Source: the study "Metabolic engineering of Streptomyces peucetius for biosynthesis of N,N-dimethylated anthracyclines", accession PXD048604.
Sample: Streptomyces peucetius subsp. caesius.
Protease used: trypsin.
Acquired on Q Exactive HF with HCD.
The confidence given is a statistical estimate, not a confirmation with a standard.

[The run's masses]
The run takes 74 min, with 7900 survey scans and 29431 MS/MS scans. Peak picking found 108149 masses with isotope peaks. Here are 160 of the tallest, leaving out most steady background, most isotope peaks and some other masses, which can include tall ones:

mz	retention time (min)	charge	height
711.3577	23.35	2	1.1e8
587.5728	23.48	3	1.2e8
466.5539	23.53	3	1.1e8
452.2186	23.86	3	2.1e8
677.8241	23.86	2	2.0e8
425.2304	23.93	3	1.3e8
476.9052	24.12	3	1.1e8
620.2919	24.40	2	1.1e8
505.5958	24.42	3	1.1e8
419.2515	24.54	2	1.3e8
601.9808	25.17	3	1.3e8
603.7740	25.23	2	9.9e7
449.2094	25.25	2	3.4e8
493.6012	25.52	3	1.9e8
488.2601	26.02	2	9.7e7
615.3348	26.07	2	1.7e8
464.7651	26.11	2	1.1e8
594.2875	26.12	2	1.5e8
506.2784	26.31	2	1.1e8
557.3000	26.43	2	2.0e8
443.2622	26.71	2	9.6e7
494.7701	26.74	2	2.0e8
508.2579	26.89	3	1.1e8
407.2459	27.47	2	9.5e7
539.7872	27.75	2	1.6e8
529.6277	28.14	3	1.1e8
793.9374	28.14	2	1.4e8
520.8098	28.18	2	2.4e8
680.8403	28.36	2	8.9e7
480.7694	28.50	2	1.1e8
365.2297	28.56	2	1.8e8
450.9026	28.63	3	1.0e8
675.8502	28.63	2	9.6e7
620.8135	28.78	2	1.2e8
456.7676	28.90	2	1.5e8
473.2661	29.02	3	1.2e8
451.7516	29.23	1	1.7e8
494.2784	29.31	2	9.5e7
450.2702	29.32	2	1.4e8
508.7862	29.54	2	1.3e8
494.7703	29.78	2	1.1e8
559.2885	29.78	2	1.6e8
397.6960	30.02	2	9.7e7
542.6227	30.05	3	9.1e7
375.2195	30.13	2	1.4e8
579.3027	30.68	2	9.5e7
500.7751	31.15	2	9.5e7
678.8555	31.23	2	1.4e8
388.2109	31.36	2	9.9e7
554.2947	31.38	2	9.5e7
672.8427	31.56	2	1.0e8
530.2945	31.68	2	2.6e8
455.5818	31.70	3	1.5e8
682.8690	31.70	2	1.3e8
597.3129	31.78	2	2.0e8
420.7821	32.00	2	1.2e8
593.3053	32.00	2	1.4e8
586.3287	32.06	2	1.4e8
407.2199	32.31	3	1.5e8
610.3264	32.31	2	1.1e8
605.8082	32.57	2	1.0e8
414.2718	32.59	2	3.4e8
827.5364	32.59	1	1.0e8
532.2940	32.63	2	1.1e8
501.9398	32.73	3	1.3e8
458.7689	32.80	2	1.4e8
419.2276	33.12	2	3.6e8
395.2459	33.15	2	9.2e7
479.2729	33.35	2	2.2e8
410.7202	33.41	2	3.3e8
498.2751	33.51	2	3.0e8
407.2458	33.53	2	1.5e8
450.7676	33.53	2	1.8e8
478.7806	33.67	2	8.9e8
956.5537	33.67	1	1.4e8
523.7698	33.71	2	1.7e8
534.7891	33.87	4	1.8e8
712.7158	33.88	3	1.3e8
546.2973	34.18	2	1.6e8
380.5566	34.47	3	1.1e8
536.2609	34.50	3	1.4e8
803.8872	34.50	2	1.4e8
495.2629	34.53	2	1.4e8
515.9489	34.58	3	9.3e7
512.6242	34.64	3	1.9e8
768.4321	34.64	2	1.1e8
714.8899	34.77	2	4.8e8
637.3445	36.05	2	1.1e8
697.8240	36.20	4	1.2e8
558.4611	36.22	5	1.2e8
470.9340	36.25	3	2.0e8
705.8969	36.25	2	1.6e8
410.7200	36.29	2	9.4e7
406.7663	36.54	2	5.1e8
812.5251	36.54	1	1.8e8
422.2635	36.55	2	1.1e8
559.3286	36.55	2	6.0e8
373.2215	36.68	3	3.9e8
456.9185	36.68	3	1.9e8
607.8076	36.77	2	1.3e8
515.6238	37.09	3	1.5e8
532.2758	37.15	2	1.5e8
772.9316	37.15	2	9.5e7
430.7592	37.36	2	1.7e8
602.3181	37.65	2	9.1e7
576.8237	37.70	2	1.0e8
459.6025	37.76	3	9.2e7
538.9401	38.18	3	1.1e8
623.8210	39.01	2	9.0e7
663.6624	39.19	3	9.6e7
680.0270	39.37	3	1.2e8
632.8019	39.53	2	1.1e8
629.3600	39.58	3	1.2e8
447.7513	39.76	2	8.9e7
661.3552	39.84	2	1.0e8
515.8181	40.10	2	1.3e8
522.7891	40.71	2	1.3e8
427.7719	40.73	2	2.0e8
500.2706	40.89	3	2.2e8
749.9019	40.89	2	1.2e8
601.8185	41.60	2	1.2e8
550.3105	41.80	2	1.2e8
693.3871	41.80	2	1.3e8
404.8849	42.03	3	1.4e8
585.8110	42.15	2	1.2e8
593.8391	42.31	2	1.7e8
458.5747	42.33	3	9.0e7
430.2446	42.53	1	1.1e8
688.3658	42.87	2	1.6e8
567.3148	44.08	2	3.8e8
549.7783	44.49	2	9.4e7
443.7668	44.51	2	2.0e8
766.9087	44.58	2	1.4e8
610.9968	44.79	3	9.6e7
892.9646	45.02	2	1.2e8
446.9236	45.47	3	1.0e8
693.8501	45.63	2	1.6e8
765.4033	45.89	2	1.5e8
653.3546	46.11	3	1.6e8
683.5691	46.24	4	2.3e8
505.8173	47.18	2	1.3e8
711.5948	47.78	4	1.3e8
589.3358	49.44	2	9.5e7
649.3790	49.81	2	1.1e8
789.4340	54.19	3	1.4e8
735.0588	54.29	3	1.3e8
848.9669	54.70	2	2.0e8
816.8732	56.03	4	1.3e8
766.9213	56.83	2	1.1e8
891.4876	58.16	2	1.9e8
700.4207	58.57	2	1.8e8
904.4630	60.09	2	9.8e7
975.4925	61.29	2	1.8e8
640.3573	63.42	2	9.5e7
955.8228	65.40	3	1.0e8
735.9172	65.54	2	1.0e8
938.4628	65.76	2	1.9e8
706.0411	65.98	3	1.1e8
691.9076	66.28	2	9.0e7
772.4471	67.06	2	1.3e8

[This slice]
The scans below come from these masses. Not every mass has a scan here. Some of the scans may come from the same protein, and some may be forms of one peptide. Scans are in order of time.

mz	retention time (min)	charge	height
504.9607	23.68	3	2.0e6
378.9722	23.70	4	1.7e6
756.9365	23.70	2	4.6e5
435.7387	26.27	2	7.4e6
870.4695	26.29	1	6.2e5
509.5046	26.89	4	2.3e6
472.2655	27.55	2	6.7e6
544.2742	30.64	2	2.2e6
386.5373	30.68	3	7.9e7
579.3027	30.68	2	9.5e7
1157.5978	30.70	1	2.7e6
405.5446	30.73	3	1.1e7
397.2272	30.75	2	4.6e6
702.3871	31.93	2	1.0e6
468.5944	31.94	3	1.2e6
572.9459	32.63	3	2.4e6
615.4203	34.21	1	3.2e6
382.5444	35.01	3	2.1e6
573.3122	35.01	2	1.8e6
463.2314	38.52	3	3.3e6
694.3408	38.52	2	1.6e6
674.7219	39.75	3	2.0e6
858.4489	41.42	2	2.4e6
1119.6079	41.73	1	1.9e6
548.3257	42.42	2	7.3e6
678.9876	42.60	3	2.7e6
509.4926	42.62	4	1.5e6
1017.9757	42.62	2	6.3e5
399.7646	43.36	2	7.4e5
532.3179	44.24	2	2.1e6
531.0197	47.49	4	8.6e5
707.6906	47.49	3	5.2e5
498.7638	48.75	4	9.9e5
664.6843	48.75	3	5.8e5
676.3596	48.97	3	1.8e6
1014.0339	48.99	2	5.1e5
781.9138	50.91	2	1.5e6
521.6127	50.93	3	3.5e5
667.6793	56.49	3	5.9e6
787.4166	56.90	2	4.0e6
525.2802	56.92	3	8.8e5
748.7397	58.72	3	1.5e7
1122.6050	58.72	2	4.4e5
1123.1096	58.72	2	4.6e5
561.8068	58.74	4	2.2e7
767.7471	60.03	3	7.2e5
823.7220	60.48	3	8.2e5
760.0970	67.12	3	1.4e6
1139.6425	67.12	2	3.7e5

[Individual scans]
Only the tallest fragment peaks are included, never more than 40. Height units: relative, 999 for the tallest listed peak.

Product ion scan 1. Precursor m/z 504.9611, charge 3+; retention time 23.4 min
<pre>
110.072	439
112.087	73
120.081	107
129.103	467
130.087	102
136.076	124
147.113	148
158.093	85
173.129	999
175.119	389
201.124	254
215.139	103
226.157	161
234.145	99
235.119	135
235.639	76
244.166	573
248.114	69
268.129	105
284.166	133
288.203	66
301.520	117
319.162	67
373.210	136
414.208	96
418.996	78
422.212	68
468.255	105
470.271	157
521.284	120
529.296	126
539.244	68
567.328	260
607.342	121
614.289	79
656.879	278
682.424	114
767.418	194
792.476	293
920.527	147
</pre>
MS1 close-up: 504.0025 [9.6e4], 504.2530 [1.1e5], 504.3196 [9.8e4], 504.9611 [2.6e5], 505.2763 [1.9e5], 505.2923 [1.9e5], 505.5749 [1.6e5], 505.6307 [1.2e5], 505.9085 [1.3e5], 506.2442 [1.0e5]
Possible peptides: {"TVVGVHGAPKPPPTR": 0.99}
Source protein: 6-phosphogluconolactonase (pgl, A0ABY6I3N1)
Fragment ions:
- 175.119: y1
- 470.271: y4
- 235.639: y4++
- 567.328: y5
- 284.166: y5++
- 792.476: y7
- 920.527: y9
- 529.296: y10++
- 607.342: y12++
- 656.879: y13++
- 201.124: b2
- 158.093: y1-NH3
- 173.129: a2
- 226.157: internal PK
- 110.072: Imm-H
- 112.087: Imm-R-NH3

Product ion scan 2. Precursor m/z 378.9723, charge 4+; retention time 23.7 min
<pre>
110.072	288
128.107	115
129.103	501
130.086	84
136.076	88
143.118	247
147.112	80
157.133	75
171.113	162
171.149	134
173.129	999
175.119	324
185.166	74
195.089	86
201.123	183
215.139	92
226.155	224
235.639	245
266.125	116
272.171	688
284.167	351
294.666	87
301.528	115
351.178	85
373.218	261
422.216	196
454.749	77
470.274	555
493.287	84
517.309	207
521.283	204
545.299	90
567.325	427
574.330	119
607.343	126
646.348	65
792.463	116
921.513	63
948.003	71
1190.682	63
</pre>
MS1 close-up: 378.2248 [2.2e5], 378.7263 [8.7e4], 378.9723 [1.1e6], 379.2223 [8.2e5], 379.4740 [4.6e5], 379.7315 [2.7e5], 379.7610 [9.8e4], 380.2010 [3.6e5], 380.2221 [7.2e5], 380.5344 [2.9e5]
Same neutral mass as scan 1, in a different charge state and at about the same time. The peaks in common include scan 1's b2, y1, y4, y4++, y5, y5++ and y12++.
Possible peptides: {"TVVGVHGAPKPPPTR": 0.99}
Source protein: 6-phosphogluconolactonase (pgl, A0ABY6I3N1)
Fragment ions:
- 175.119: y1
- 373.218: y3
- 470.274: y4
- 235.639: y4++
- 567.325: y5
- 284.167: y5++
- 607.343: y12++
- 201.123: b2
- 173.129: a2
- 195.089: internal HG
- 226.155: internal PK
- 266.125: internal HGA
- 351.178: internal GVHG
- 517.309: internal PKPPP
- 110.072: Imm-H

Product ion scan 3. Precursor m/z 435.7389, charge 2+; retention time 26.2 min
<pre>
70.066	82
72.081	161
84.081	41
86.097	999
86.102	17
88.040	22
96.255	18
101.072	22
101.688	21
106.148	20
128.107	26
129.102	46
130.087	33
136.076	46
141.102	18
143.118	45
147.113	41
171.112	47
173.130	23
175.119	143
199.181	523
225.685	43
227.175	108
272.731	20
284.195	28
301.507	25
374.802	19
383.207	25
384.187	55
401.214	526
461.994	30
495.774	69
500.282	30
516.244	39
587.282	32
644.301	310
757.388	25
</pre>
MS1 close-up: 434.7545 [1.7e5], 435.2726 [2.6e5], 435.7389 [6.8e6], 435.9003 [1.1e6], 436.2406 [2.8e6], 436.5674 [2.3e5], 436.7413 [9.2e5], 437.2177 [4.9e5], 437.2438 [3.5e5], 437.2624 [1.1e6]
Possible peptides: {"LLGADPER": 0.99}
Source protein: dTDP-4-dehydrorhamnose reductase (rfbD, A0ABY6I531)
Fragment ions:
- 175.119: y1
- 401.214: y3
- 516.244: y4
- 587.282: y5
- 644.301: y6
- 757.388: y7
- 227.175: b2
- 284.195: b3
- 383.207: y3-H2O
- 384.187: y3-NH3
- 199.181: a2
- 143.118: internal LG-CO
- 171.112: internal LG
- 70.066: Imm-P
- 86.097: Imm-L/I
- 88.040: Imm-D

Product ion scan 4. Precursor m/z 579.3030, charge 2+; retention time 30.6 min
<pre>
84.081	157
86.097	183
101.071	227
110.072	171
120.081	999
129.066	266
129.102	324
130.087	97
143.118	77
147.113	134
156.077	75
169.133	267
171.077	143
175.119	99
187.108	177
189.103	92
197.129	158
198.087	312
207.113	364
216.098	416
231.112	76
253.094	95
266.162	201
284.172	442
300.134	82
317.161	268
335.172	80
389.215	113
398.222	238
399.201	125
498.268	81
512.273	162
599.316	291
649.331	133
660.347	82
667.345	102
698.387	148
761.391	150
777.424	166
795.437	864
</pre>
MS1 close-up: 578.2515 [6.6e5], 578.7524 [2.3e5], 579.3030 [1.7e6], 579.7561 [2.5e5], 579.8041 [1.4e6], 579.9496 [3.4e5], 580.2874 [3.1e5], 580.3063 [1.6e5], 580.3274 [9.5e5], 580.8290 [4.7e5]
Possible peptides: {"GASFPVTVDHK": 0.99}
Fragment ions:
- 147.113: y1
- 284.172: y2
- 399.201: y3
- 498.268: y4
- 599.316: y5
- 698.387: y6
- 795.437: y7
- 398.222: y7++
- 129.066: b2
- 216.098: b3
- 129.102: y1-H2O
- 130.087: y1-NH3
- 266.162: y2-H2O
- 777.424: y7-H2O
- 389.215: y7-H2O++
- 198.087: b3-H2O
- 101.071: a2
- 169.133: internal PV-CO
- 197.129: internal PV
- 253.094: internal DH
- 512.273: internal PVTVD
- 649.331: internal PVTVDH
- 84.081: Imm-K-NH3
- 110.072: Imm-H
- 120.081: Imm-F

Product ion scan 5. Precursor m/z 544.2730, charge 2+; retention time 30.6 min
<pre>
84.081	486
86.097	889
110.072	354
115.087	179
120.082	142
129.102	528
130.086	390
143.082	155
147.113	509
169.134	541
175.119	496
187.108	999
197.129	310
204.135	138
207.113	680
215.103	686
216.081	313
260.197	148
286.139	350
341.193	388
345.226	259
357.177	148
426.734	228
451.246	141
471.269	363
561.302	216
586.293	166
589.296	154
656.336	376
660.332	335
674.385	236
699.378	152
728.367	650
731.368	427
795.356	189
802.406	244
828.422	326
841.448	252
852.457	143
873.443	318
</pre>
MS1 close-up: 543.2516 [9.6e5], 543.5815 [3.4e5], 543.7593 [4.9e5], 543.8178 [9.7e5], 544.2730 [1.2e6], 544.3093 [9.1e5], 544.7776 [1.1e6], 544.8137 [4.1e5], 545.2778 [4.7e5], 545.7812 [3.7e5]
Possible peptides: {"DVAAAAEDVAR": 0.99}
Fragment ions:
- 175.119: y1
- 345.226: y3
- 589.296: y5
- 660.332: y6
- 731.368: y7
- 802.406: y8
- 873.443: y9
- 215.103: b2
- 286.139: b3
- 357.177: b4
- 187.108: a2

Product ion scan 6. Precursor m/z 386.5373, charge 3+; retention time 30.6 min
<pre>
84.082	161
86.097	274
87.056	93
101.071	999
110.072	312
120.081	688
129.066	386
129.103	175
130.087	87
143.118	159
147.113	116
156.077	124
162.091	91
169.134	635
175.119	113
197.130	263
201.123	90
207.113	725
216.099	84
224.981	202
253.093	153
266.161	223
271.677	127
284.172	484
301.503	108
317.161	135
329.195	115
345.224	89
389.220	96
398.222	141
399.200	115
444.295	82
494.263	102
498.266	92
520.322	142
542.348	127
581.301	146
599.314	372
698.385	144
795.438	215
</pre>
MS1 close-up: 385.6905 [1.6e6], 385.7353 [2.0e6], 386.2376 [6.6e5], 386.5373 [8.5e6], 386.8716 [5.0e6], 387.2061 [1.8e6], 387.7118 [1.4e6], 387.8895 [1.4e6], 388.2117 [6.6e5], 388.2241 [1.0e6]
The same neutral mass as scan 4, in a different charge state and at about the same time. Shared peaks include that scan's y1, y2, y3, y4, y5, y6, y7 and y7++.
Possible peptides: {"GASFPVTVDHK": 0.99}
Fragment ions:
- 147.113: y1
- 284.172: y2
- 399.200: y3
- 498.266: y4
- 599.314: y5
- 698.385: y6
- 795.438: y7
- 398.222: y7++
- 129.066: b2
- 216.099: b3
- 129.103: y1-H2O
- 130.087: y1-NH3
- 266.161: y2-H2O
- 581.301: y5-H2O
- 389.220: y7-H2O++
- 101.071: a2
- 169.134: internal PV-CO
- 197.130: internal PV
- 201.123: internal VT
- 253.093: internal DH
- 84.082: Imm-K-NH3
- 110.072: Imm-H
- 120.081: Imm-F

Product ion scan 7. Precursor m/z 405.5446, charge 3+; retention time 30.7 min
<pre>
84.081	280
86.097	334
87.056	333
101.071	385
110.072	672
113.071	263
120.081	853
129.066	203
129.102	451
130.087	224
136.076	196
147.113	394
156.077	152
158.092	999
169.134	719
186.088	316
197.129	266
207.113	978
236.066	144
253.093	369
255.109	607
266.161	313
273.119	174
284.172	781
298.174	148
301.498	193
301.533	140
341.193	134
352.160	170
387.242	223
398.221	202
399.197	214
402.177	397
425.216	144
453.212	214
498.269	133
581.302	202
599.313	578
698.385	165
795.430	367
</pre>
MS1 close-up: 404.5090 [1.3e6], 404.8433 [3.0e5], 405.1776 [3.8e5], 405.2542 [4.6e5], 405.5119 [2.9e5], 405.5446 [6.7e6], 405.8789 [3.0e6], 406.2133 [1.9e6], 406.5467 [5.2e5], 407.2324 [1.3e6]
Relative to scan 4, the neutral mass is about 57.02 Da heavier. The peaks in common include that scan's y1, y2, y3, y4, y5, y6, y7 and y7++. Moved by the same mass: scan 4's b2 to 186.088, b3 to 273.119.
Possible peptides: {"(cam)-GASFPVTVDHK": 0.75}
Fragment ions:
- 147.113: y1
- 284.172: y2
- 399.197: y3
- 498.269: y4
- 599.313: y5
- 698.385: y6
- 795.430: y7
- 398.221: y7++
- 186.088: b2
- 273.119: b3
- 129.102: y1-H2O
- 130.087: y1-NH3
- 266.161: y2-H2O
- 581.302: y5-H2O
- 255.109: b3-H2O
- 402.177: b4-H2O
- 87.056: a1
- 158.092: a2
- 169.134: internal PV-CO
- 197.129: internal PV
- 253.093: internal DH
- 298.174: internal PVT
- 352.160: internal VDH
- 453.212: internal TVDH
- 84.081: Imm-K-NH3
- 110.072: Imm-H
- 120.081: Imm-F

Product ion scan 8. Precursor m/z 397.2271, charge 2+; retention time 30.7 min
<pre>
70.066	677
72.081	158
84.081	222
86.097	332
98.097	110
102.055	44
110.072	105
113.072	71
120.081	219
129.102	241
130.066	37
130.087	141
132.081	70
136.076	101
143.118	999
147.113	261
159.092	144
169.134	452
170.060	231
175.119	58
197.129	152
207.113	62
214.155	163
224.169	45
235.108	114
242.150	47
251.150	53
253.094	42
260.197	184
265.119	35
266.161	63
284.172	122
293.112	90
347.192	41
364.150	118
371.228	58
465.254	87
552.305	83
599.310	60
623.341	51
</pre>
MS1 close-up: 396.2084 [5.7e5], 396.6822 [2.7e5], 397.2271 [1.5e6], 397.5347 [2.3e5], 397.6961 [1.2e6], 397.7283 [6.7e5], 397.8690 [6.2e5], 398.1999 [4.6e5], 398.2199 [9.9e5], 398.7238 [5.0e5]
Possible peptides: unassigned

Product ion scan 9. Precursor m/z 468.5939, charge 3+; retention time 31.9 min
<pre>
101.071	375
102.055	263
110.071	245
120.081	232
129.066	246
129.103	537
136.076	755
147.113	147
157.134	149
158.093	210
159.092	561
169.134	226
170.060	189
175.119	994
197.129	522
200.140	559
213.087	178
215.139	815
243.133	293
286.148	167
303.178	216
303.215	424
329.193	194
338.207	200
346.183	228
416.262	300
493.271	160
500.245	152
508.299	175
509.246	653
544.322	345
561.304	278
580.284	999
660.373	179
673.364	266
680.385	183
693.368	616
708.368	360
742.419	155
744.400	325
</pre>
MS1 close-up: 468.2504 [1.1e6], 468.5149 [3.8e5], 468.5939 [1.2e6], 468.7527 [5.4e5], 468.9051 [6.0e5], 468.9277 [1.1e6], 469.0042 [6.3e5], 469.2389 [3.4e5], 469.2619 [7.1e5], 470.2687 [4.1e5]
Possible peptides: {"FKGEVVAEQLQR": 0.99}
Fragment ions:
- 175.119: y1
- 303.178: y2
- 416.262: y3
- 544.322: y4
- 673.364: y5
- 744.400: y6
- 561.304: b5
- 660.373: b6
- 158.093: y1-NH3
- 286.148: y2-NH3
- 101.071: Imm-Q
- 102.055: Imm-E
- 120.081: Imm-F

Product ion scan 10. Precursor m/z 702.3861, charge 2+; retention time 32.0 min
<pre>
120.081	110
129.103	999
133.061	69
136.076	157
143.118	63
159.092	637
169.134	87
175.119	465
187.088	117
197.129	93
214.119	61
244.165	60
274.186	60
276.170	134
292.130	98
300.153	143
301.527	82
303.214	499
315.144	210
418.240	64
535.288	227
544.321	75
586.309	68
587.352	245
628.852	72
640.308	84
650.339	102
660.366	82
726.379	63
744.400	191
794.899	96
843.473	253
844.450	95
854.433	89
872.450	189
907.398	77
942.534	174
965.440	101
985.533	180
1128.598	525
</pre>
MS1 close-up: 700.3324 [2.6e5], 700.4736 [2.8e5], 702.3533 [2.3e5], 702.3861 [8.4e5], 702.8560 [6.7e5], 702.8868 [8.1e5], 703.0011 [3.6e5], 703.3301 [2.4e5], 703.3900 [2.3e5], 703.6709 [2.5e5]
Same neutral mass as scan 9, in a different charge state and at about the same time. Shared peaks include that scan's b6, y1, y4 and y6.
Possible peptides: {"FKGEVVAEQLQR": 0.99}
Fragment ions:
- 175.119: y1
- 544.321: y4
- 744.400: y6
- 843.473: y7
- 942.534: y8
- 1128.598: y10
- 628.852: y11++
- 276.170: b2
- 660.366: b6
- 300.153: internal VAE
- 120.081: Imm-F

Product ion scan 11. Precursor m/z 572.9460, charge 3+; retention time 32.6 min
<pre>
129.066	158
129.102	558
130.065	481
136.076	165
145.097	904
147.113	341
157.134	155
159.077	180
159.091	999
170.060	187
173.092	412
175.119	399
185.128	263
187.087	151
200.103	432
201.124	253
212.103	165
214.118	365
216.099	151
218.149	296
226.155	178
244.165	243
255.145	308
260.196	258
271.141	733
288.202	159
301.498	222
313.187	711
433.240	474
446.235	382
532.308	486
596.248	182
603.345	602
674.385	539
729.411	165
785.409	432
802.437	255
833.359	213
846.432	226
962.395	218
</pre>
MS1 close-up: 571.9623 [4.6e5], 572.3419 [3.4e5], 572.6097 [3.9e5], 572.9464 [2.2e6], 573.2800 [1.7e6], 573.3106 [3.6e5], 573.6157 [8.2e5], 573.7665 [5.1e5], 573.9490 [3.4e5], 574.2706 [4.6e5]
Possible peptides: unassigned

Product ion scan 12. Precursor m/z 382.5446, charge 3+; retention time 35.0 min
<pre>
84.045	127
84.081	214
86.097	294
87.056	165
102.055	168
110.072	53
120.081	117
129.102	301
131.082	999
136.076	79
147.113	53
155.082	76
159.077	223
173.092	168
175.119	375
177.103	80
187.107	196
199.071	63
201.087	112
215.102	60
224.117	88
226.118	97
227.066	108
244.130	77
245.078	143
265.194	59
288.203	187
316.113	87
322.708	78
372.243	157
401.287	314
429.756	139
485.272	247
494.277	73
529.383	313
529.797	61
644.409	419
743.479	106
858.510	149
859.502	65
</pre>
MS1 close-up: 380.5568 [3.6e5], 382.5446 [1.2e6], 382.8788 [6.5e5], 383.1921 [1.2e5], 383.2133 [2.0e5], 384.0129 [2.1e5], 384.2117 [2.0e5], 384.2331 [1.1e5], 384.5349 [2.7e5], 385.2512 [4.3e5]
Possible peptides: {"SAEDVDKLLR": 0.99}
Source protein: Imidazole glycerol phosphate synthase subunit HisF (hisF, A0ABY6I3N0)
Fragment ions:
- 175.119: y1
- 288.203: y2
- 401.287: y3
- 529.383: y4
- 265.194: y4++
- 644.409: y5
- 322.708: y5++
- 743.479: y6
- 372.243: y6++
- 858.510: y7
- 429.756: y7++
- 494.277: y8++
- 529.797: y9++
- 159.077: b2
- 485.272: y8-H2O++
- 131.082: a2
- 173.092: internal AE-CO
- 187.107: internal DV-CO
- 201.087: internal AE
- 215.102: internal DV
- 227.066: internal ED-H2O
- 244.130: internal DK
- 245.078: internal ED
- 316.113: internal AED
- 84.045: Imm-E-H2O
- 84.081: Imm-K-NH3
- 86.097: Imm-L/I
- 102.055: Imm-E

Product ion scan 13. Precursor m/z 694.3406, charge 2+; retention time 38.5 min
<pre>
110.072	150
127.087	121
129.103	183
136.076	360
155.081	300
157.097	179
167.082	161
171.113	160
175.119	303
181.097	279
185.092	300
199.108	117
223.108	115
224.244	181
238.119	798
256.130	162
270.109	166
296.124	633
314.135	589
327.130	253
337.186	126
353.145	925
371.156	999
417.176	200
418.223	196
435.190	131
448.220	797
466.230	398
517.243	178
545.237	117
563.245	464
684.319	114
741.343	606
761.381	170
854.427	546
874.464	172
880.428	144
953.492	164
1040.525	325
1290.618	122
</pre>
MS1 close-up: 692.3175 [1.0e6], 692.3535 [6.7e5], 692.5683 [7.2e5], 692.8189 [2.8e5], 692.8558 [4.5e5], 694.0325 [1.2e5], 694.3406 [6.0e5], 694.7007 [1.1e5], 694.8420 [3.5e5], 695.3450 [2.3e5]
Possible peptides: {"PSYSVLGHEGWR": 0.99}
Source protein: dTDP-4-dehydrorhamnose reductase (rfbD, A0ABY6I531)
Fragment ions:
- 175.119: y1
- 418.223: y3
- 684.319: y5
- 741.343: y6
- 854.427: y7
- 953.492: y8
- 1040.525: y9
- 1290.618: y11
- 185.092: b2
- 435.190: b4
- 167.082: b2-H2O
- 417.176: b4-H2O
- 157.097: a2
- 110.072: Imm-H
- 136.076: Imm-Y

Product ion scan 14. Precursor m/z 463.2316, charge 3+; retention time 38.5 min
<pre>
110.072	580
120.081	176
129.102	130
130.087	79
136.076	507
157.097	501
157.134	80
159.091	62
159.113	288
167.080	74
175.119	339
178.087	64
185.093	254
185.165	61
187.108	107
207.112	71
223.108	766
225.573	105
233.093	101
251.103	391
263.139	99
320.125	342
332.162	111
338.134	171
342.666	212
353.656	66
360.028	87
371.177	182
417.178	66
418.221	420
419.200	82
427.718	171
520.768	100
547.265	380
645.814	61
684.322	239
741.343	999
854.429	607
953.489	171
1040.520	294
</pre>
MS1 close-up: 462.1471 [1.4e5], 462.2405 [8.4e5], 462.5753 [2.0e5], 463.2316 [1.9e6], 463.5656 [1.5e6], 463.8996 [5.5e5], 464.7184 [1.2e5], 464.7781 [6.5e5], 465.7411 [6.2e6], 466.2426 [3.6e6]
The same neutral mass as scan 13, at another charge and at about the same time. Recurring here: scan 13's b2, y1, y3, y5, y6, y7, y8 and y9.
Possible peptides: {"PSYSVLGHEGWR": 0.99}
Source protein: dTDP-4-dehydrorhamnose reductase (rfbD, A0ABY6I531)
Fragment ions:
- 175.119: y1
- 418.221: y3
- 547.265: y4
- 684.322: y5
- 342.666: y5++
- 741.343: y6
- 371.177: y6++
- 854.429: y7
- 427.718: y7++
- 953.489: y8
- 1040.520: y9
- 520.768: y9++
- 645.814: y11++
- 185.093: b2
- 419.200: y7-NH3++
- 167.080: b2-H2O
- 417.178: b4-H2O
- 157.097: a2
- 159.113: internal SV-CO
- 187.108: internal SV
- 223.108: internal SY-CO
- 233.093: internal SY-H2O
- 251.103: internal SY
- 320.125: internal SYS-H2O
- 338.134: internal SYS
- 110.072: Imm-H
- 136.076: Imm-Y
- 159.091: Imm-W

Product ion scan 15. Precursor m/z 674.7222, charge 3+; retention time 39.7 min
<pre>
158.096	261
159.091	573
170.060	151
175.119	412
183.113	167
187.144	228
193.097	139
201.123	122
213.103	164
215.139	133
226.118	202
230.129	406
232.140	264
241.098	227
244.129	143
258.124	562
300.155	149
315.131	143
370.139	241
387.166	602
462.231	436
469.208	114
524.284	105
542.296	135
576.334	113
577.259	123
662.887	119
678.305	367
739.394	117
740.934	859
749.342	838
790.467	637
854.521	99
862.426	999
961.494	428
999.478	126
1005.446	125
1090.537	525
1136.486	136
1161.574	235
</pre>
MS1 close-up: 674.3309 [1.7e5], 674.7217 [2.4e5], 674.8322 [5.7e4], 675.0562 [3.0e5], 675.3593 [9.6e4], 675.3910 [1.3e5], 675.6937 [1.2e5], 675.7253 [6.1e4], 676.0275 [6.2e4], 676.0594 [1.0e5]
Possible peptides: {"AGADKVGVNTAAIARPELIR": 0.90}
Source protein: Imidazole glycerol phosphate synthase subunit HisF (hisF, A0ABY6I3N0)
Fragment ions:
- 175.119: y1
- 854.521: y7
- 662.887: y12++
- 740.934: y14++
- 790.467: y15++
- 315.131: b4
- 542.296: b6
- 524.284: b6-H2O
- 226.118: internal TAA-H2O
- 244.129: internal TAA
Another precursor seems to contribute: WAEVLATDTEGR [z=2] - y2 232.140, b2 258.124, b3 387.166, y4 462.231, y5 577.259, y6 678.305, y7 749.342, y8 862.426, y9 961.494, y10 1090.537, y11 1161.574

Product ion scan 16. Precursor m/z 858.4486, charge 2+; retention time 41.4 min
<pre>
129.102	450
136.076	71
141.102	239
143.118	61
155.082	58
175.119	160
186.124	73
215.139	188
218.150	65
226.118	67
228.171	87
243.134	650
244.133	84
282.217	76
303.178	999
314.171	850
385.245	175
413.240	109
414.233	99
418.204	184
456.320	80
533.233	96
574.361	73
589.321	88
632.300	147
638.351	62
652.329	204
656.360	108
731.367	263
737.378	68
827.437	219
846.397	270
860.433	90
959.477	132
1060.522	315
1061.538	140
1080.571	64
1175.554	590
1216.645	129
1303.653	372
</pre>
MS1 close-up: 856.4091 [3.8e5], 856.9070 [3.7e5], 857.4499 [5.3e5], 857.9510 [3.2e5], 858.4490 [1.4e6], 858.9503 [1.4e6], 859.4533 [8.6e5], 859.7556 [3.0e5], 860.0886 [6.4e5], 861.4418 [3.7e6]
Possible peptides: {"LEAVKDTLDVVDDQR": 0.99}
Source protein: dTDP-4-dehydrorhamnose reductase (rfbD, A0ABY6I531)
Fragment ions:
- 175.119: y1
- 303.178: y2
- 418.204: y3
- 533.233: y4
- 632.300: y5
- 731.367: y6
- 846.397: y7
- 959.477: y8
- 1060.522: y9
- 1175.554: y10
- 1303.653: y11
- 652.329: y11++
- 737.378: y13++
- 243.134: b2
- 314.171: b3
- 413.240: b4
- 656.360: b6
- 638.351: b6-H2O
- 215.139: a2
- 385.245: a4
- 228.171: internal VK
- 414.233: internal AVKD

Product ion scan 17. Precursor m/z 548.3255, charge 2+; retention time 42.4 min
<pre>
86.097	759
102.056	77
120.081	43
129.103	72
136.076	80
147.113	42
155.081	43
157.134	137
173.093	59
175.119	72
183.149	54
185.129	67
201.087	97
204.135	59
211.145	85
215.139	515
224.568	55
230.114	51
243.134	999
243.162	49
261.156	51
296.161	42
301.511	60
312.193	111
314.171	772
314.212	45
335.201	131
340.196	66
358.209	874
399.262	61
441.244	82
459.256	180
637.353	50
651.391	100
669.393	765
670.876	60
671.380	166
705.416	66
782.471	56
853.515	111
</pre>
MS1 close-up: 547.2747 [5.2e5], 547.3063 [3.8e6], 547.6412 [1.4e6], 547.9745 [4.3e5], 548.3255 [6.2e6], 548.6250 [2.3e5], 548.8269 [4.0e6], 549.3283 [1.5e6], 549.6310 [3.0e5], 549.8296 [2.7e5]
Possible peptides: {"LEALPLTPGGK": 0.99}
Fragment ions:
- 147.113: y1
- 204.135: y2
- 261.156: y3
- 358.209: y4
- 459.256: y5
- 669.393: y7
- 335.201: y7++
- 782.471: y8
- 853.515: y9
- 243.134: b2
- 314.171: b3
- 129.103: y1-H2O
- 340.196: y4-H2O
- 441.244: y5-H2O
- 296.161: b3-H2O
- 215.139: a2
- 155.081: internal PG
- 157.134: internal AL-CO
- 173.093: internal EA-CO
- 183.149: internal LP-CO
- 185.129: internal AL
- 201.087: internal EA
- 211.145: internal LP
- 312.193: internal PLT
- 86.097: Imm-L/I
- 102.056: Imm-E

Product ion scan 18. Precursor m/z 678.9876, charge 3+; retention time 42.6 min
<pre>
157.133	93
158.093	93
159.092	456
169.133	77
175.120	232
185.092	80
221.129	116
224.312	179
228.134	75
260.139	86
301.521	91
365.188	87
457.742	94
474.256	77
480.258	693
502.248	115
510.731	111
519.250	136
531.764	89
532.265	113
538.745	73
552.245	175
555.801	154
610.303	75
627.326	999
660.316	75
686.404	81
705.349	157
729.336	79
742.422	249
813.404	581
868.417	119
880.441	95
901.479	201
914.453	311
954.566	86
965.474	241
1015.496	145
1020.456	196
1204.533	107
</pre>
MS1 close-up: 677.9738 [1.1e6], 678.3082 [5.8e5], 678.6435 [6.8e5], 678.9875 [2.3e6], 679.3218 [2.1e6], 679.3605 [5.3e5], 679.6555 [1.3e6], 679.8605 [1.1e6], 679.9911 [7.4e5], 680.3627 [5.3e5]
Possible peptides: {"AGVHHGTSSGETTWFGFTR": 0.99}
Source protein: dTDP-4-dehydrorhamnose reductase (rfbD, A0ABY6I531)
Fragment ions:
- 175.120: y1
- 480.258: y4
- 627.326: y5
- 813.404: y6
- 914.453: y7
- 1015.496: y8
- 228.134: b3
- 365.188: b4
- 502.248: b5
- 660.316: b7
- 1020.456: b11
- 510.731: b11++
- 158.093: y1-NH3
- 610.303: y5-NH3
- 729.336: b8-H2O
- 552.245: b12-H2O++
- 1204.533: b13-H2O
- 474.256: a5
- 159.092: Imm-W
Another precursor seems to contribute: YMHNYNFPPYSVGETGR [z=3] - y5 519.250, y7 705.349, y8 868.417, y9 965.474

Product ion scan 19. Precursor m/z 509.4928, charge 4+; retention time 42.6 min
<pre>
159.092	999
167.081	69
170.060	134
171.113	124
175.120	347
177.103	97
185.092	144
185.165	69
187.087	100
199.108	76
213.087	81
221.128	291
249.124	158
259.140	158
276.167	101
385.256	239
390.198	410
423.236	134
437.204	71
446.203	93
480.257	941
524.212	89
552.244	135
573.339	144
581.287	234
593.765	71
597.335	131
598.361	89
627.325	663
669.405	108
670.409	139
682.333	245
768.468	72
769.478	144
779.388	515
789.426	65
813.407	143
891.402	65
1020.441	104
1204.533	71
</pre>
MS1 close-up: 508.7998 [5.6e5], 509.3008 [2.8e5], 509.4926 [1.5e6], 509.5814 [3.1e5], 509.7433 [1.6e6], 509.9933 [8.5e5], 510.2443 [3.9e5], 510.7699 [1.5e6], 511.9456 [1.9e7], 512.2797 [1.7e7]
Same neutral mass as scan 18, at another charge and at about the same time. Recurring here: scan 18's b11, y1, y4, y5 and y6.
Possible peptides: {"AGVHHGTSSGETTWFGFTR": 0.90}
Source protein: dTDP-4-dehydrorhamnose reductase (rfbD, A0ABY6I531)
Fragment ions:
- 175.120: y1
- 276.167: y2
- 423.236: y3
- 480.257: y4
- 627.325: y5
- 813.407: y6
- 891.402: b10
- 446.203: b10++
- 1020.441: b11
- 259.140: y2-NH3
- 437.204: b10-H2O++
- 552.244: b12-H2O++
- 1204.533: b13-H2O
- 221.128: internal FT-CO
- 249.124: internal FT
- 159.092: Imm-W

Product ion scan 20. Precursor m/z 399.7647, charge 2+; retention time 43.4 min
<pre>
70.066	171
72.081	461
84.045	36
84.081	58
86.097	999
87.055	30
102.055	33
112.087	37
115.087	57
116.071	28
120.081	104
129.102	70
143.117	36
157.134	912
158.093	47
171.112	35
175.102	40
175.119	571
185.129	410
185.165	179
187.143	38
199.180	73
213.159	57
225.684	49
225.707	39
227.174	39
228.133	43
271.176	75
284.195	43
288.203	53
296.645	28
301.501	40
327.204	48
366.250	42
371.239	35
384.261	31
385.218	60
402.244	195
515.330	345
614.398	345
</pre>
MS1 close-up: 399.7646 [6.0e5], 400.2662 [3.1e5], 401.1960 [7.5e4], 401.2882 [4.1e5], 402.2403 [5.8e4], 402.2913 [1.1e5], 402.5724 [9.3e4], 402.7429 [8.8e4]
Possible peptides: {"ALVINLR": 0.99}
Fragment ions:
- 175.119: y1
- 288.203: y2
- 402.244: y3
- 515.330: y4
- 614.398: y5
- 185.129: b2
- 284.195: b3
- 158.093: y1-NH3
- 271.176: y2-NH3
- 385.218: y3-NH3
- 157.134: a2
- 185.165: internal LV-CO
- 213.159: internal LV
- 228.133: internal IN
- 327.204: internal VIN
- 72.081: Imm-V
- 86.097: Imm-L/I
- 87.055: Imm-N
- 112.087: Imm-R-NH3

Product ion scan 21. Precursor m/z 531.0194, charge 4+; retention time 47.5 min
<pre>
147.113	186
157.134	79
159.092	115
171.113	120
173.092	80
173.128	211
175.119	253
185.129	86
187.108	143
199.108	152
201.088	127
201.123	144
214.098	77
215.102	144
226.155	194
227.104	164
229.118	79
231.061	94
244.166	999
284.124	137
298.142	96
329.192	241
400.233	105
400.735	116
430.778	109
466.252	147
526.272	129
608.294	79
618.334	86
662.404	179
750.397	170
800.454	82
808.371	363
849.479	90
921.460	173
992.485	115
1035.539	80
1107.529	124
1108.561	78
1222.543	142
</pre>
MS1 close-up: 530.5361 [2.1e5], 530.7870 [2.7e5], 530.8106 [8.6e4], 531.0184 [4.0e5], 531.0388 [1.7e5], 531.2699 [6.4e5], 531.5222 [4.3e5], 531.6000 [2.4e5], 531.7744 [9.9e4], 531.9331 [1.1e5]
Possible peptides: {"VDSIAGLDDAIAEAQRHDPK": 0.90}
Fragment ions:
- 147.113: y1
- 244.166: y2
- 526.272: y9++
- 618.334: y11++
- 215.102: b2
- 226.155: y2-H2O
- 284.124: b3-H2O
- 187.108: a2

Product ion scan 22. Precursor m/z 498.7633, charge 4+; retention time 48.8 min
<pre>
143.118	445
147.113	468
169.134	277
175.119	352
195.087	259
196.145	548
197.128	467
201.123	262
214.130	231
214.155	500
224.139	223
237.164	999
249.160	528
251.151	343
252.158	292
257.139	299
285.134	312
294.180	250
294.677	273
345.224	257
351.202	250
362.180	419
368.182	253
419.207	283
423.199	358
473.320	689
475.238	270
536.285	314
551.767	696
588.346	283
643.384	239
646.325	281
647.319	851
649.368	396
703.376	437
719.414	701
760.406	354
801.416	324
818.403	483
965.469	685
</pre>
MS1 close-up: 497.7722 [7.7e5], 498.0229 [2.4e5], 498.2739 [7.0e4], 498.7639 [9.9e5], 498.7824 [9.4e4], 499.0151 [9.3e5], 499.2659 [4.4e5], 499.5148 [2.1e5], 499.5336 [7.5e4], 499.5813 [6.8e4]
Possible peptides: {"QIHGIDLLHFDDDGRIK": 0.90}
Fragment ions:
- 147.113: y1
- 473.320: y4
- 237.164: y4++
- 588.346: y5
- 294.677: y5++
- 703.376: y6
- 818.403: y7
- 965.469: y8
- 551.767: y9++
- 368.182: y9+++
- 224.139: b2-H2O
- 362.180: b3-NH3
- 419.207: b4-NH3
- 646.325: b6-H2O
- 647.319: b6-NH3
- 760.406: b7-NH3
- 214.155: a2
- 195.087: internal HG
- 214.130: internal GR
- 251.151: internal IH
- 257.139: internal HF-CO
- 285.134: internal HF
- 423.199: internal HGID

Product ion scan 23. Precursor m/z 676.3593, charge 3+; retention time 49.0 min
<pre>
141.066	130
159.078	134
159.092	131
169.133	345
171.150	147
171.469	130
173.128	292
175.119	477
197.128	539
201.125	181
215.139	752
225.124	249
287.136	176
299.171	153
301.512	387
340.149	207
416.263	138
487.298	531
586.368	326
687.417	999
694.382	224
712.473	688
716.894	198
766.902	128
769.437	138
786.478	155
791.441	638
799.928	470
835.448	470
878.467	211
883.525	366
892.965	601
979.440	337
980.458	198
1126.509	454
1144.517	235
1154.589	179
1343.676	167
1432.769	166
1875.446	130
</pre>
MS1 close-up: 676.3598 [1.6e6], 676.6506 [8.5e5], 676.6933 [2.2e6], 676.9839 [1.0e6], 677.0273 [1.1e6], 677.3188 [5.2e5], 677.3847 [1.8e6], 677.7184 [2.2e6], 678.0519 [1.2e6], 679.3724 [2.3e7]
Possible peptides: {"ELDAGERPEFPVTVAIQR": 0.99}
Source protein: DUF4442 domain-containing protein (OGH68_05030, A0ABY6I1P2)
Fragment ions:
- 175.119: y1
- 416.263: y3
- 487.298: y4
- 586.368: y5
- 687.417: y6
- 786.478: y7
- 883.525: y8
- 799.928: y14++
- 835.448: y15++
- 892.965: y16++
- 1144.517: b10
- 225.124: b2-H2O
- 340.149: b3-H2O
- 979.440: b9-H2O
- 1126.509: b10-H2O
- 215.139: a2
- 169.133: internal PV-CO
- 173.128: internal VT-CO
- 197.128: internal PV
- 201.125: internal VT

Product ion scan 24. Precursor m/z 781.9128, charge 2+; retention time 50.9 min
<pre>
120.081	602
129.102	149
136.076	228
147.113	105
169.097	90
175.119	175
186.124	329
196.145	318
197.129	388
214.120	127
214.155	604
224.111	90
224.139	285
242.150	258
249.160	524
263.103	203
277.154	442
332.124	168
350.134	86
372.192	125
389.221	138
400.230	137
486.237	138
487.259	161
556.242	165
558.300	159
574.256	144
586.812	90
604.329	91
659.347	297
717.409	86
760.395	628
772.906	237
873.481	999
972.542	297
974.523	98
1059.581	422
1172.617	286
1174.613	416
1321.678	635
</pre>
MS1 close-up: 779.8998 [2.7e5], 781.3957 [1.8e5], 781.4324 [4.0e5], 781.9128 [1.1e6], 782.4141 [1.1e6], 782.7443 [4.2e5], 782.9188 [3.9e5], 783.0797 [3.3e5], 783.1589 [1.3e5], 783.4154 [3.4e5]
Possible peptides: {"QLFDSVLTTASGPAR": 0.99}
Fragment ions:
- 175.119: y1
- 400.230: y4
- 487.259: y5
- 558.300: y6
- 659.347: y7
- 760.395: y8
- 873.481: y9
- 972.542: y10
- 1059.581: y11
- 1174.613: y12
- 1321.678: y13
- 242.150: b2
- 389.221: b3
- 224.139: b2-H2O
- 372.192: b3-NH3
- 486.237: b4-H2O
- 574.256: b5-NH3
- 214.155: a2
- 772.906: precursor-H2O++
- 169.097: internal PA
- 263.103: internal FD
- 332.124: internal FDS-H2O
- 350.134: internal FDS
- 120.081: Imm-F

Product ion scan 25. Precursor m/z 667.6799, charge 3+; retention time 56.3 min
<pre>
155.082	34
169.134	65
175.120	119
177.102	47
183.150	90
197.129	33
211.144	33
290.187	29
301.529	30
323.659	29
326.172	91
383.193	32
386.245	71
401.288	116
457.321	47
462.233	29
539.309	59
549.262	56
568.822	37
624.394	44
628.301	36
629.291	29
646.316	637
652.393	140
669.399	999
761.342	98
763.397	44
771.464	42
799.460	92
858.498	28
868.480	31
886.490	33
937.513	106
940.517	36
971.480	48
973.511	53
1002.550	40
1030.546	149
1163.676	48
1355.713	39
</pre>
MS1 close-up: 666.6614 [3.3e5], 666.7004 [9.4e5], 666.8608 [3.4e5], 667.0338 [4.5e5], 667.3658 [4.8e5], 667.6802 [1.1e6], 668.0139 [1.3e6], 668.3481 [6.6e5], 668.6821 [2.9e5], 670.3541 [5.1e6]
Possible peptides: {"RPVWLFSSGPLDPSASER": 0.99}
Fragment ions:
- 175.120: y1
- 462.233: y4
- 549.262: y5
- 646.316: y6
- 323.659: y6++
- 761.342: y7
- 971.480: y9
- 539.309: b4
- 652.393: b5
- 799.460: b6
- 886.490: b7
- 1030.546: b9
- 1355.713: b12
- 628.301: y6-H2O
- 629.291: y6-NH3
- 868.480: b7-H2O
- 624.394: a5
- 771.464: a6
- 858.498: a7
- 1002.550: a9
- 155.082: internal GP
- 169.134: internal PV-CO
- 183.150: internal PL-CO
- 197.129: internal PV
- 211.144: internal PL
- 326.172: internal PLD
- 383.193: internal GPLD

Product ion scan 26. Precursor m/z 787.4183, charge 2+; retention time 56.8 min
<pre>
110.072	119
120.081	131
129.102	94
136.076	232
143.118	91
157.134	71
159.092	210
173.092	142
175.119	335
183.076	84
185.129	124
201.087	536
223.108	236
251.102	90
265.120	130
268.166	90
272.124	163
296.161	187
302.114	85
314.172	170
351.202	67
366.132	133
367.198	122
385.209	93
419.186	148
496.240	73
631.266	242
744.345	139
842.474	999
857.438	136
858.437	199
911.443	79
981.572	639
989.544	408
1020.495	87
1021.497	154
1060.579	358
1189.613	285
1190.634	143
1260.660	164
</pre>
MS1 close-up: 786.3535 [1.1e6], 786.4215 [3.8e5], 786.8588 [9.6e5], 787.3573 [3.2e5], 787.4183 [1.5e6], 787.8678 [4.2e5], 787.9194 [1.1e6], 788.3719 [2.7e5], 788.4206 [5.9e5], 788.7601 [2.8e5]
Possible peptides: {"EALAEAFPSLVAAER": 0.99}
Source protein: dTDP-4-dehydrorhamnose reductase (rfbD, A0ABY6I531)
Fragment ions:
- 175.119: y1
- 842.474: y8
- 989.544: y9
- 1060.579: y10
- 1189.613: y11
- 1260.660: y12
- 201.087: b2
- 314.172: b3
- 385.209: b4
- 183.076: b2-H2O
- 296.161: b3-H2O
- 367.198: b4-H2O
- 496.240: b5-H2O
- 173.092: a2
- 157.134: internal AL-CO
- 185.129: internal AL
- 272.124: internal AEA
- 120.081: Imm-F
Another precursor seems to contribute: SYDWYLLPDEDR [z=2] - b2 251.102, b3 366.132, y3 419.186, y5 631.266, y7 857.438, y8 1020.495

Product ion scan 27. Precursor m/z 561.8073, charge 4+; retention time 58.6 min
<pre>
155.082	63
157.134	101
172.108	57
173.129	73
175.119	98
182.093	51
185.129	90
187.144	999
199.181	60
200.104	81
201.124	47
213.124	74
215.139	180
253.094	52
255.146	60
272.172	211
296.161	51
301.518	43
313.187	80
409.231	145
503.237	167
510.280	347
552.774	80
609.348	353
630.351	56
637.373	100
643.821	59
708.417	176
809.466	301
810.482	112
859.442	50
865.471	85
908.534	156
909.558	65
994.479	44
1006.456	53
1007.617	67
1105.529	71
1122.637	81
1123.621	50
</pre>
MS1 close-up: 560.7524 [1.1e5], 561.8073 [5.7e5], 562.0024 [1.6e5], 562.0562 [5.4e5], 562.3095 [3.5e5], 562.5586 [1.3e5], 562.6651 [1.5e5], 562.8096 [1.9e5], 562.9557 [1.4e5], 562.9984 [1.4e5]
Possible peptides: {"TLQALLESEHDVVTVVTHPR": 0.99}
Fragment ions:
- 175.119: y1
- 272.172: y2
- 409.231: y3
- 510.280: y4
- 609.348: y5
- 708.417: y6
- 809.466: y7
- 908.534: y8
- 1122.637: y10
- 630.351: y11++
- 859.442: y15++
- 215.139: b2
- 255.146: y2-NH3
- 187.144: a2
- 157.134: internal AL-CO
- 172.108: internal QA-CO
- 173.129: internal VT-CO
- 185.129: internal AL
- 200.104: internal QA
- 201.124: internal VT
- 253.094: internal HD
- 313.187: internal LQA

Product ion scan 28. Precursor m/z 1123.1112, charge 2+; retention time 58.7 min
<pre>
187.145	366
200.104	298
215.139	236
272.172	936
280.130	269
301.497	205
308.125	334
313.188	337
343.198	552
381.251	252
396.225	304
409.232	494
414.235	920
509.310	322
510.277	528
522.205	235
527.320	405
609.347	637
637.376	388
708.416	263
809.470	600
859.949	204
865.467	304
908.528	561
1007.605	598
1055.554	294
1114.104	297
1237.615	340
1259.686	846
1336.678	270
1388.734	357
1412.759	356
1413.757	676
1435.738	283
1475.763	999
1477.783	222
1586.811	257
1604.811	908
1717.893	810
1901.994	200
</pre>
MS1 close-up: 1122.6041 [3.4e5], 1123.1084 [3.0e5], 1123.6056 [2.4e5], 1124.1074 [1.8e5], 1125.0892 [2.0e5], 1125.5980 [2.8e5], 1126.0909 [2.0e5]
Possible peptides: {"TLQALLESEHDVVTVVTHPR via the M+1 peak": 0.99}
Fragment ions:
- 272.172: y2
- 409.232: y3
- 510.277: y4
- 609.347: y5
- 708.416: y6
- 809.470: y7
- 908.528: y8
- 1007.605: y9
- 1259.686: y11
- 1388.734: y12
- 1475.763: y13
- 1604.811: y14
- 1717.893: y15
- 1901.994: y17
- 215.139: b2
- 343.198: b3
- 414.235: b4
- 527.320: b5
- 1237.615: b11
- 1336.678: b12
- 1435.738: b13
- 1586.811: y14-H2O
- 396.225: b4-H2O
- 509.310: b5-H2O
- 187.145: a2
- 1114.104: precursor-NH3++
- 200.104: internal QA
- 313.188: internal LQA

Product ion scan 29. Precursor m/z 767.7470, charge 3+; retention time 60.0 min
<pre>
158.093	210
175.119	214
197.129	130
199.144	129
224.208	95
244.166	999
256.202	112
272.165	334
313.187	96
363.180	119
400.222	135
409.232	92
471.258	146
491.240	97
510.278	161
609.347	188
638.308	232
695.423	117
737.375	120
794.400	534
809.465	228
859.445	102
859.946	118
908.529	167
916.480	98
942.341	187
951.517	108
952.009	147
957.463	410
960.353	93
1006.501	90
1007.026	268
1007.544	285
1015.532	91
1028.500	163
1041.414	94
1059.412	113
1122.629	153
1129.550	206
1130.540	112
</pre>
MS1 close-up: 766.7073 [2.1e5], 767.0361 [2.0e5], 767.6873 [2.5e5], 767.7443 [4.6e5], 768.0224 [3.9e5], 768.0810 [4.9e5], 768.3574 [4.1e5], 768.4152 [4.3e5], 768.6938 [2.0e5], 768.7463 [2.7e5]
Relative to scan 27, this peptide measures about 57.02 Da heavier. The peaks in common include that scan's y1, y3, y4, y5, y7, y8, y10 and y15++. Moved by the same mass: scan 27's b2 to 272.165.
Possible peptides: {"(cam)-TLQALLESEHDVVTVVTHPR": 0.60}
Fragment ions:
- 175.119: y1
- 409.232: y3
- 510.278: y4
- 609.347: y5
- 809.465: y7
- 908.529: y8
- 1122.629: y10
- 859.445: y15++
- 951.517: y17++
- 272.165: b2
- 400.222: b3
- 471.258: b4
- 1015.532: b18++
- 158.093: y1-NH3
- 794.400: y14-NH3++
- 1007.026: b18-NH3++
- 244.166: a2
- 199.144: internal VV
- 313.187: internal LQA
- 859.946: y15++ iso1

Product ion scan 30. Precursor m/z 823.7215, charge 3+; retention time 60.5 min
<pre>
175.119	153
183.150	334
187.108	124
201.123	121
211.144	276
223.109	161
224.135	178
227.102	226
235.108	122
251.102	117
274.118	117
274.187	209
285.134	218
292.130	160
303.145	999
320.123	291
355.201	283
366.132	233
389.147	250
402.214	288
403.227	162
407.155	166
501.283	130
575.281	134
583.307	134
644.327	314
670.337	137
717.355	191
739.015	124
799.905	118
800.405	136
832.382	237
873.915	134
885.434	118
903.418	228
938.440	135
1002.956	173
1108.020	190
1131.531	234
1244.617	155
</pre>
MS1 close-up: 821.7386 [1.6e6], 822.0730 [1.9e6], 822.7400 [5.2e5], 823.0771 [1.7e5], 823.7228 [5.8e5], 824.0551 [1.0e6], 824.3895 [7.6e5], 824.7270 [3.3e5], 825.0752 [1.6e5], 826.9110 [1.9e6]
Possible peptides: {"DGFSYDVSPEKIDLADTDVVFH": 0.99}
Fragment ions:
- 303.145: y2
- 402.214: y3
- 501.283: y4
- 717.355: y6
- 832.382: y7
- 903.418: y8
- 1131.531: y10
- 1244.617: y11
- 799.905: y14++
- 320.123: b3
- 407.155: b4
- 285.134: y2-H2O
- 389.147: b4-H2O
- 292.130: a3
- 187.108: internal VS
- 223.109: internal SY-CO
- 227.102: internal PE
- 235.108: internal FS
- 251.102: internal SY
- 366.132: internal SYD
- 583.307: internal PEKID
- 800.405: y14++ iso1

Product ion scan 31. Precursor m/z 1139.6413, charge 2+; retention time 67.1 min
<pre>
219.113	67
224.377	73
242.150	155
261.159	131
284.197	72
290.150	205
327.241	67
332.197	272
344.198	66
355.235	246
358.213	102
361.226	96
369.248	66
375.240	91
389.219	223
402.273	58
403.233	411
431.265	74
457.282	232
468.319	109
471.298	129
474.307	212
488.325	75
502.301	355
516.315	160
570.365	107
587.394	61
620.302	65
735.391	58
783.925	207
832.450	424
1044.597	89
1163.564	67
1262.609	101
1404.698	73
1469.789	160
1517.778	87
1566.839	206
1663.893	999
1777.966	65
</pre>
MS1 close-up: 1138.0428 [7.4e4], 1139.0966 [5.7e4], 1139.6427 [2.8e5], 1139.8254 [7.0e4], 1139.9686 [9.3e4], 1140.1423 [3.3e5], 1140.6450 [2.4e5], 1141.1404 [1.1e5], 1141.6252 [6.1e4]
Possible peptides: {"LFAAVLPPPAAADELATEVAALK": 0.90}
Fragment ions:
- 402.273: y4
- 1044.597: y10
- 1469.789: y15
- 735.391: y15++
- 1566.839: y16
- 783.925: y16++
- 1663.893: y17
- 832.450: y17++
- 261.159: b2
- 332.197: b3
- 403.233: b4
- 502.301: b5
- 375.240: a4
- 474.307: a5
- 219.113: internal FA
- 242.150: internal AAV
- 284.197: internal AVL
- 290.150: internal FAA
- 355.235: internal AAVL
- 389.219: internal FAAV

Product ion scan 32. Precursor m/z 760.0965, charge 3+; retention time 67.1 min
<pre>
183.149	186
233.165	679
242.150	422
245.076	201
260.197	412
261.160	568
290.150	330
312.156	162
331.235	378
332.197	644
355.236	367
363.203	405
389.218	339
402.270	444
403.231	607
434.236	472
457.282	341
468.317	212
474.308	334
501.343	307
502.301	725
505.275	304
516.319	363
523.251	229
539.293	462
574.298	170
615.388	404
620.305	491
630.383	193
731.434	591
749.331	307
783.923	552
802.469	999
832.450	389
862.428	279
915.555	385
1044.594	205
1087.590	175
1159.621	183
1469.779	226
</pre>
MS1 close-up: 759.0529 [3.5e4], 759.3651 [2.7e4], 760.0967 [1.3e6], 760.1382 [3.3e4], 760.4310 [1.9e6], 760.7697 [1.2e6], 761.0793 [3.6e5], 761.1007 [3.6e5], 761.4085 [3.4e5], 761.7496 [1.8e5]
Same neutral mass as scan 31, in a different charge state and at about the same time. Shared peaks include that scan's b3, b4, b5, y4, y10, y15, y16++ and y17++.
Possible peptides: {"LFAAVLPPPAAADELATEVAALK": 0.99}
Fragment ions:
- 260.197: y2
- 331.235: y3
- 402.270: y4
- 501.343: y5
- 630.383: y6
- 731.434: y7
- 802.469: y8
- 915.555: y9
- 1044.594: y10
- 1159.621: y11
- 1469.779: y15
- 783.923: y16++
- 832.450: y17++
- 261.160: b2
- 332.197: b3
- 403.231: b4
- 502.301: b5
- 615.388: b6
- 233.165: a2
- 474.308: a5
- 242.150: internal AAV
- 245.076: internal DE
- 290.150: internal FAA
- 355.236: internal AAVL
- 363.203: internal PPPA
- 389.218: internal FAAV
- 505.275: internal PPPAAA
- 523.251: internal PPAAAD

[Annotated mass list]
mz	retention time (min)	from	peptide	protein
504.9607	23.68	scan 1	TVVGVHGAPKPPPTR	pgl
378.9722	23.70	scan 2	TVVGVHGAPKPPPTR	pgl
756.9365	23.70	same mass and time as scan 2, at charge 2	TVVGVHGAPKPPPTR	pgl
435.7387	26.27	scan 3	LLGADPER	rfbD
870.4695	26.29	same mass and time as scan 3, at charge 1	LLGADPER	rfbD
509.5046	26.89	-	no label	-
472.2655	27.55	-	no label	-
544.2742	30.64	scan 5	DVAAAAEDVAR	-
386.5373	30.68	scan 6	GASFPVTVDHK	-
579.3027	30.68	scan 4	GASFPVTVDHK	-
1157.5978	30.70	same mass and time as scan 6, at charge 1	GASFPVTVDHK	-
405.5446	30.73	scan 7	(cam)-GASFPVTVDHK (uncertain)	-
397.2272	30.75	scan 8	no label	-
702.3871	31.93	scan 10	FKGEVVAEQLQR	-
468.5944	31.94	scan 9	FKGEVVAEQLQR	-
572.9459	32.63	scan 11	no label	-
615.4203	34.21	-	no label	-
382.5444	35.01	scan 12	SAEDVDKLLR	hisF
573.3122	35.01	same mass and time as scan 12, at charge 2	SAEDVDKLLR	hisF
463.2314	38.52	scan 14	PSYSVLGHEGWR	rfbD
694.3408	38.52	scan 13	PSYSVLGHEGWR	rfbD
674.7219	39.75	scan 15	AGADKVGVNTAAIARPELIR	hisF
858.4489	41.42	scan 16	LEAVKDTLDVVDDQR	rfbD
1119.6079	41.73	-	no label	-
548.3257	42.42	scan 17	LEALPLTPGGK	-
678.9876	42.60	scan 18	AGVHHGTSSGETTWFGFTR	rfbD
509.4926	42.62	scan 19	AGVHHGTSSGETTWFGFTR	rfbD
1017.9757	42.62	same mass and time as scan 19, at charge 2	AGVHHGTSSGETTWFGFTR	rfbD
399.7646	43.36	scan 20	ALVINLR	-
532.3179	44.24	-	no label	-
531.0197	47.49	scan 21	VDSIAGLDDAIAEAQRHDPK	-
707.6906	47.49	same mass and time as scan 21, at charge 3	VDSIAGLDDAIAEAQRHDPK	-
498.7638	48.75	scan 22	QIHGIDLLHFDDDGRIK	-
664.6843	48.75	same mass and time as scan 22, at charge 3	QIHGIDLLHFDDDGRIK	-
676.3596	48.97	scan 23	ELDAGERPEFPVTVAIQR	DUF4442 domain-containing protein (A0ABY6I1P2)
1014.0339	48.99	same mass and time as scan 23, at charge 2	ELDAGERPEFPVTVAIQR	DUF4442 domain-containing protein (A0ABY6I1P2)
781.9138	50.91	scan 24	QLFDSVLTTASGPAR	-
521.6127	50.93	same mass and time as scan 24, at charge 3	QLFDSVLTTASGPAR	-
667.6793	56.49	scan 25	RPVWLFSSGPLDPSASER	-
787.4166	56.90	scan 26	EALAEAFPSLVAAER	rfbD
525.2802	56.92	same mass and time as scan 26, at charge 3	EALAEAFPSLVAAER	rfbD
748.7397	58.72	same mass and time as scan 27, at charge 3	TLQALLESEHDVVTVVTHPR	-
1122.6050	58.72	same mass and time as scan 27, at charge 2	TLQALLESEHDVVTVVTHPR	-
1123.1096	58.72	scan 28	TLQALLESEHDVVTVVTHPR via the M+1 peak	-
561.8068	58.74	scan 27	TLQALLESEHDVVTVVTHPR	-
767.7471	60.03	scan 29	(cam)-TLQALLESEHDVVTVVTHPR (uncertain)	-
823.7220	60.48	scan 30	DGFSYDVSPEKIDLADTDVVFH	-
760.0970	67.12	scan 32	LFAAVLPPPAAADELATEVAALK	-
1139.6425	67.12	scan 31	LFAAVLPPPAAADELATEVAALK	-

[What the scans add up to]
- Scans 3, 13, 14, 16, 18, 19 and 26: 5 peptides of dTDP-4-dehydrorhamnose reductase (rfbD, A0ABY6I531). These scans cover residues 168-182, 209-227, 232-239, 255-266 and 278-292 of its 301 residues.
- Scans 12 and 15: 2 peptides of Imidazole glycerol phosphate synthase subunit HisF (hisF, A0ABY6I3N0). These scans cover residues 86-115 of its 251 residues.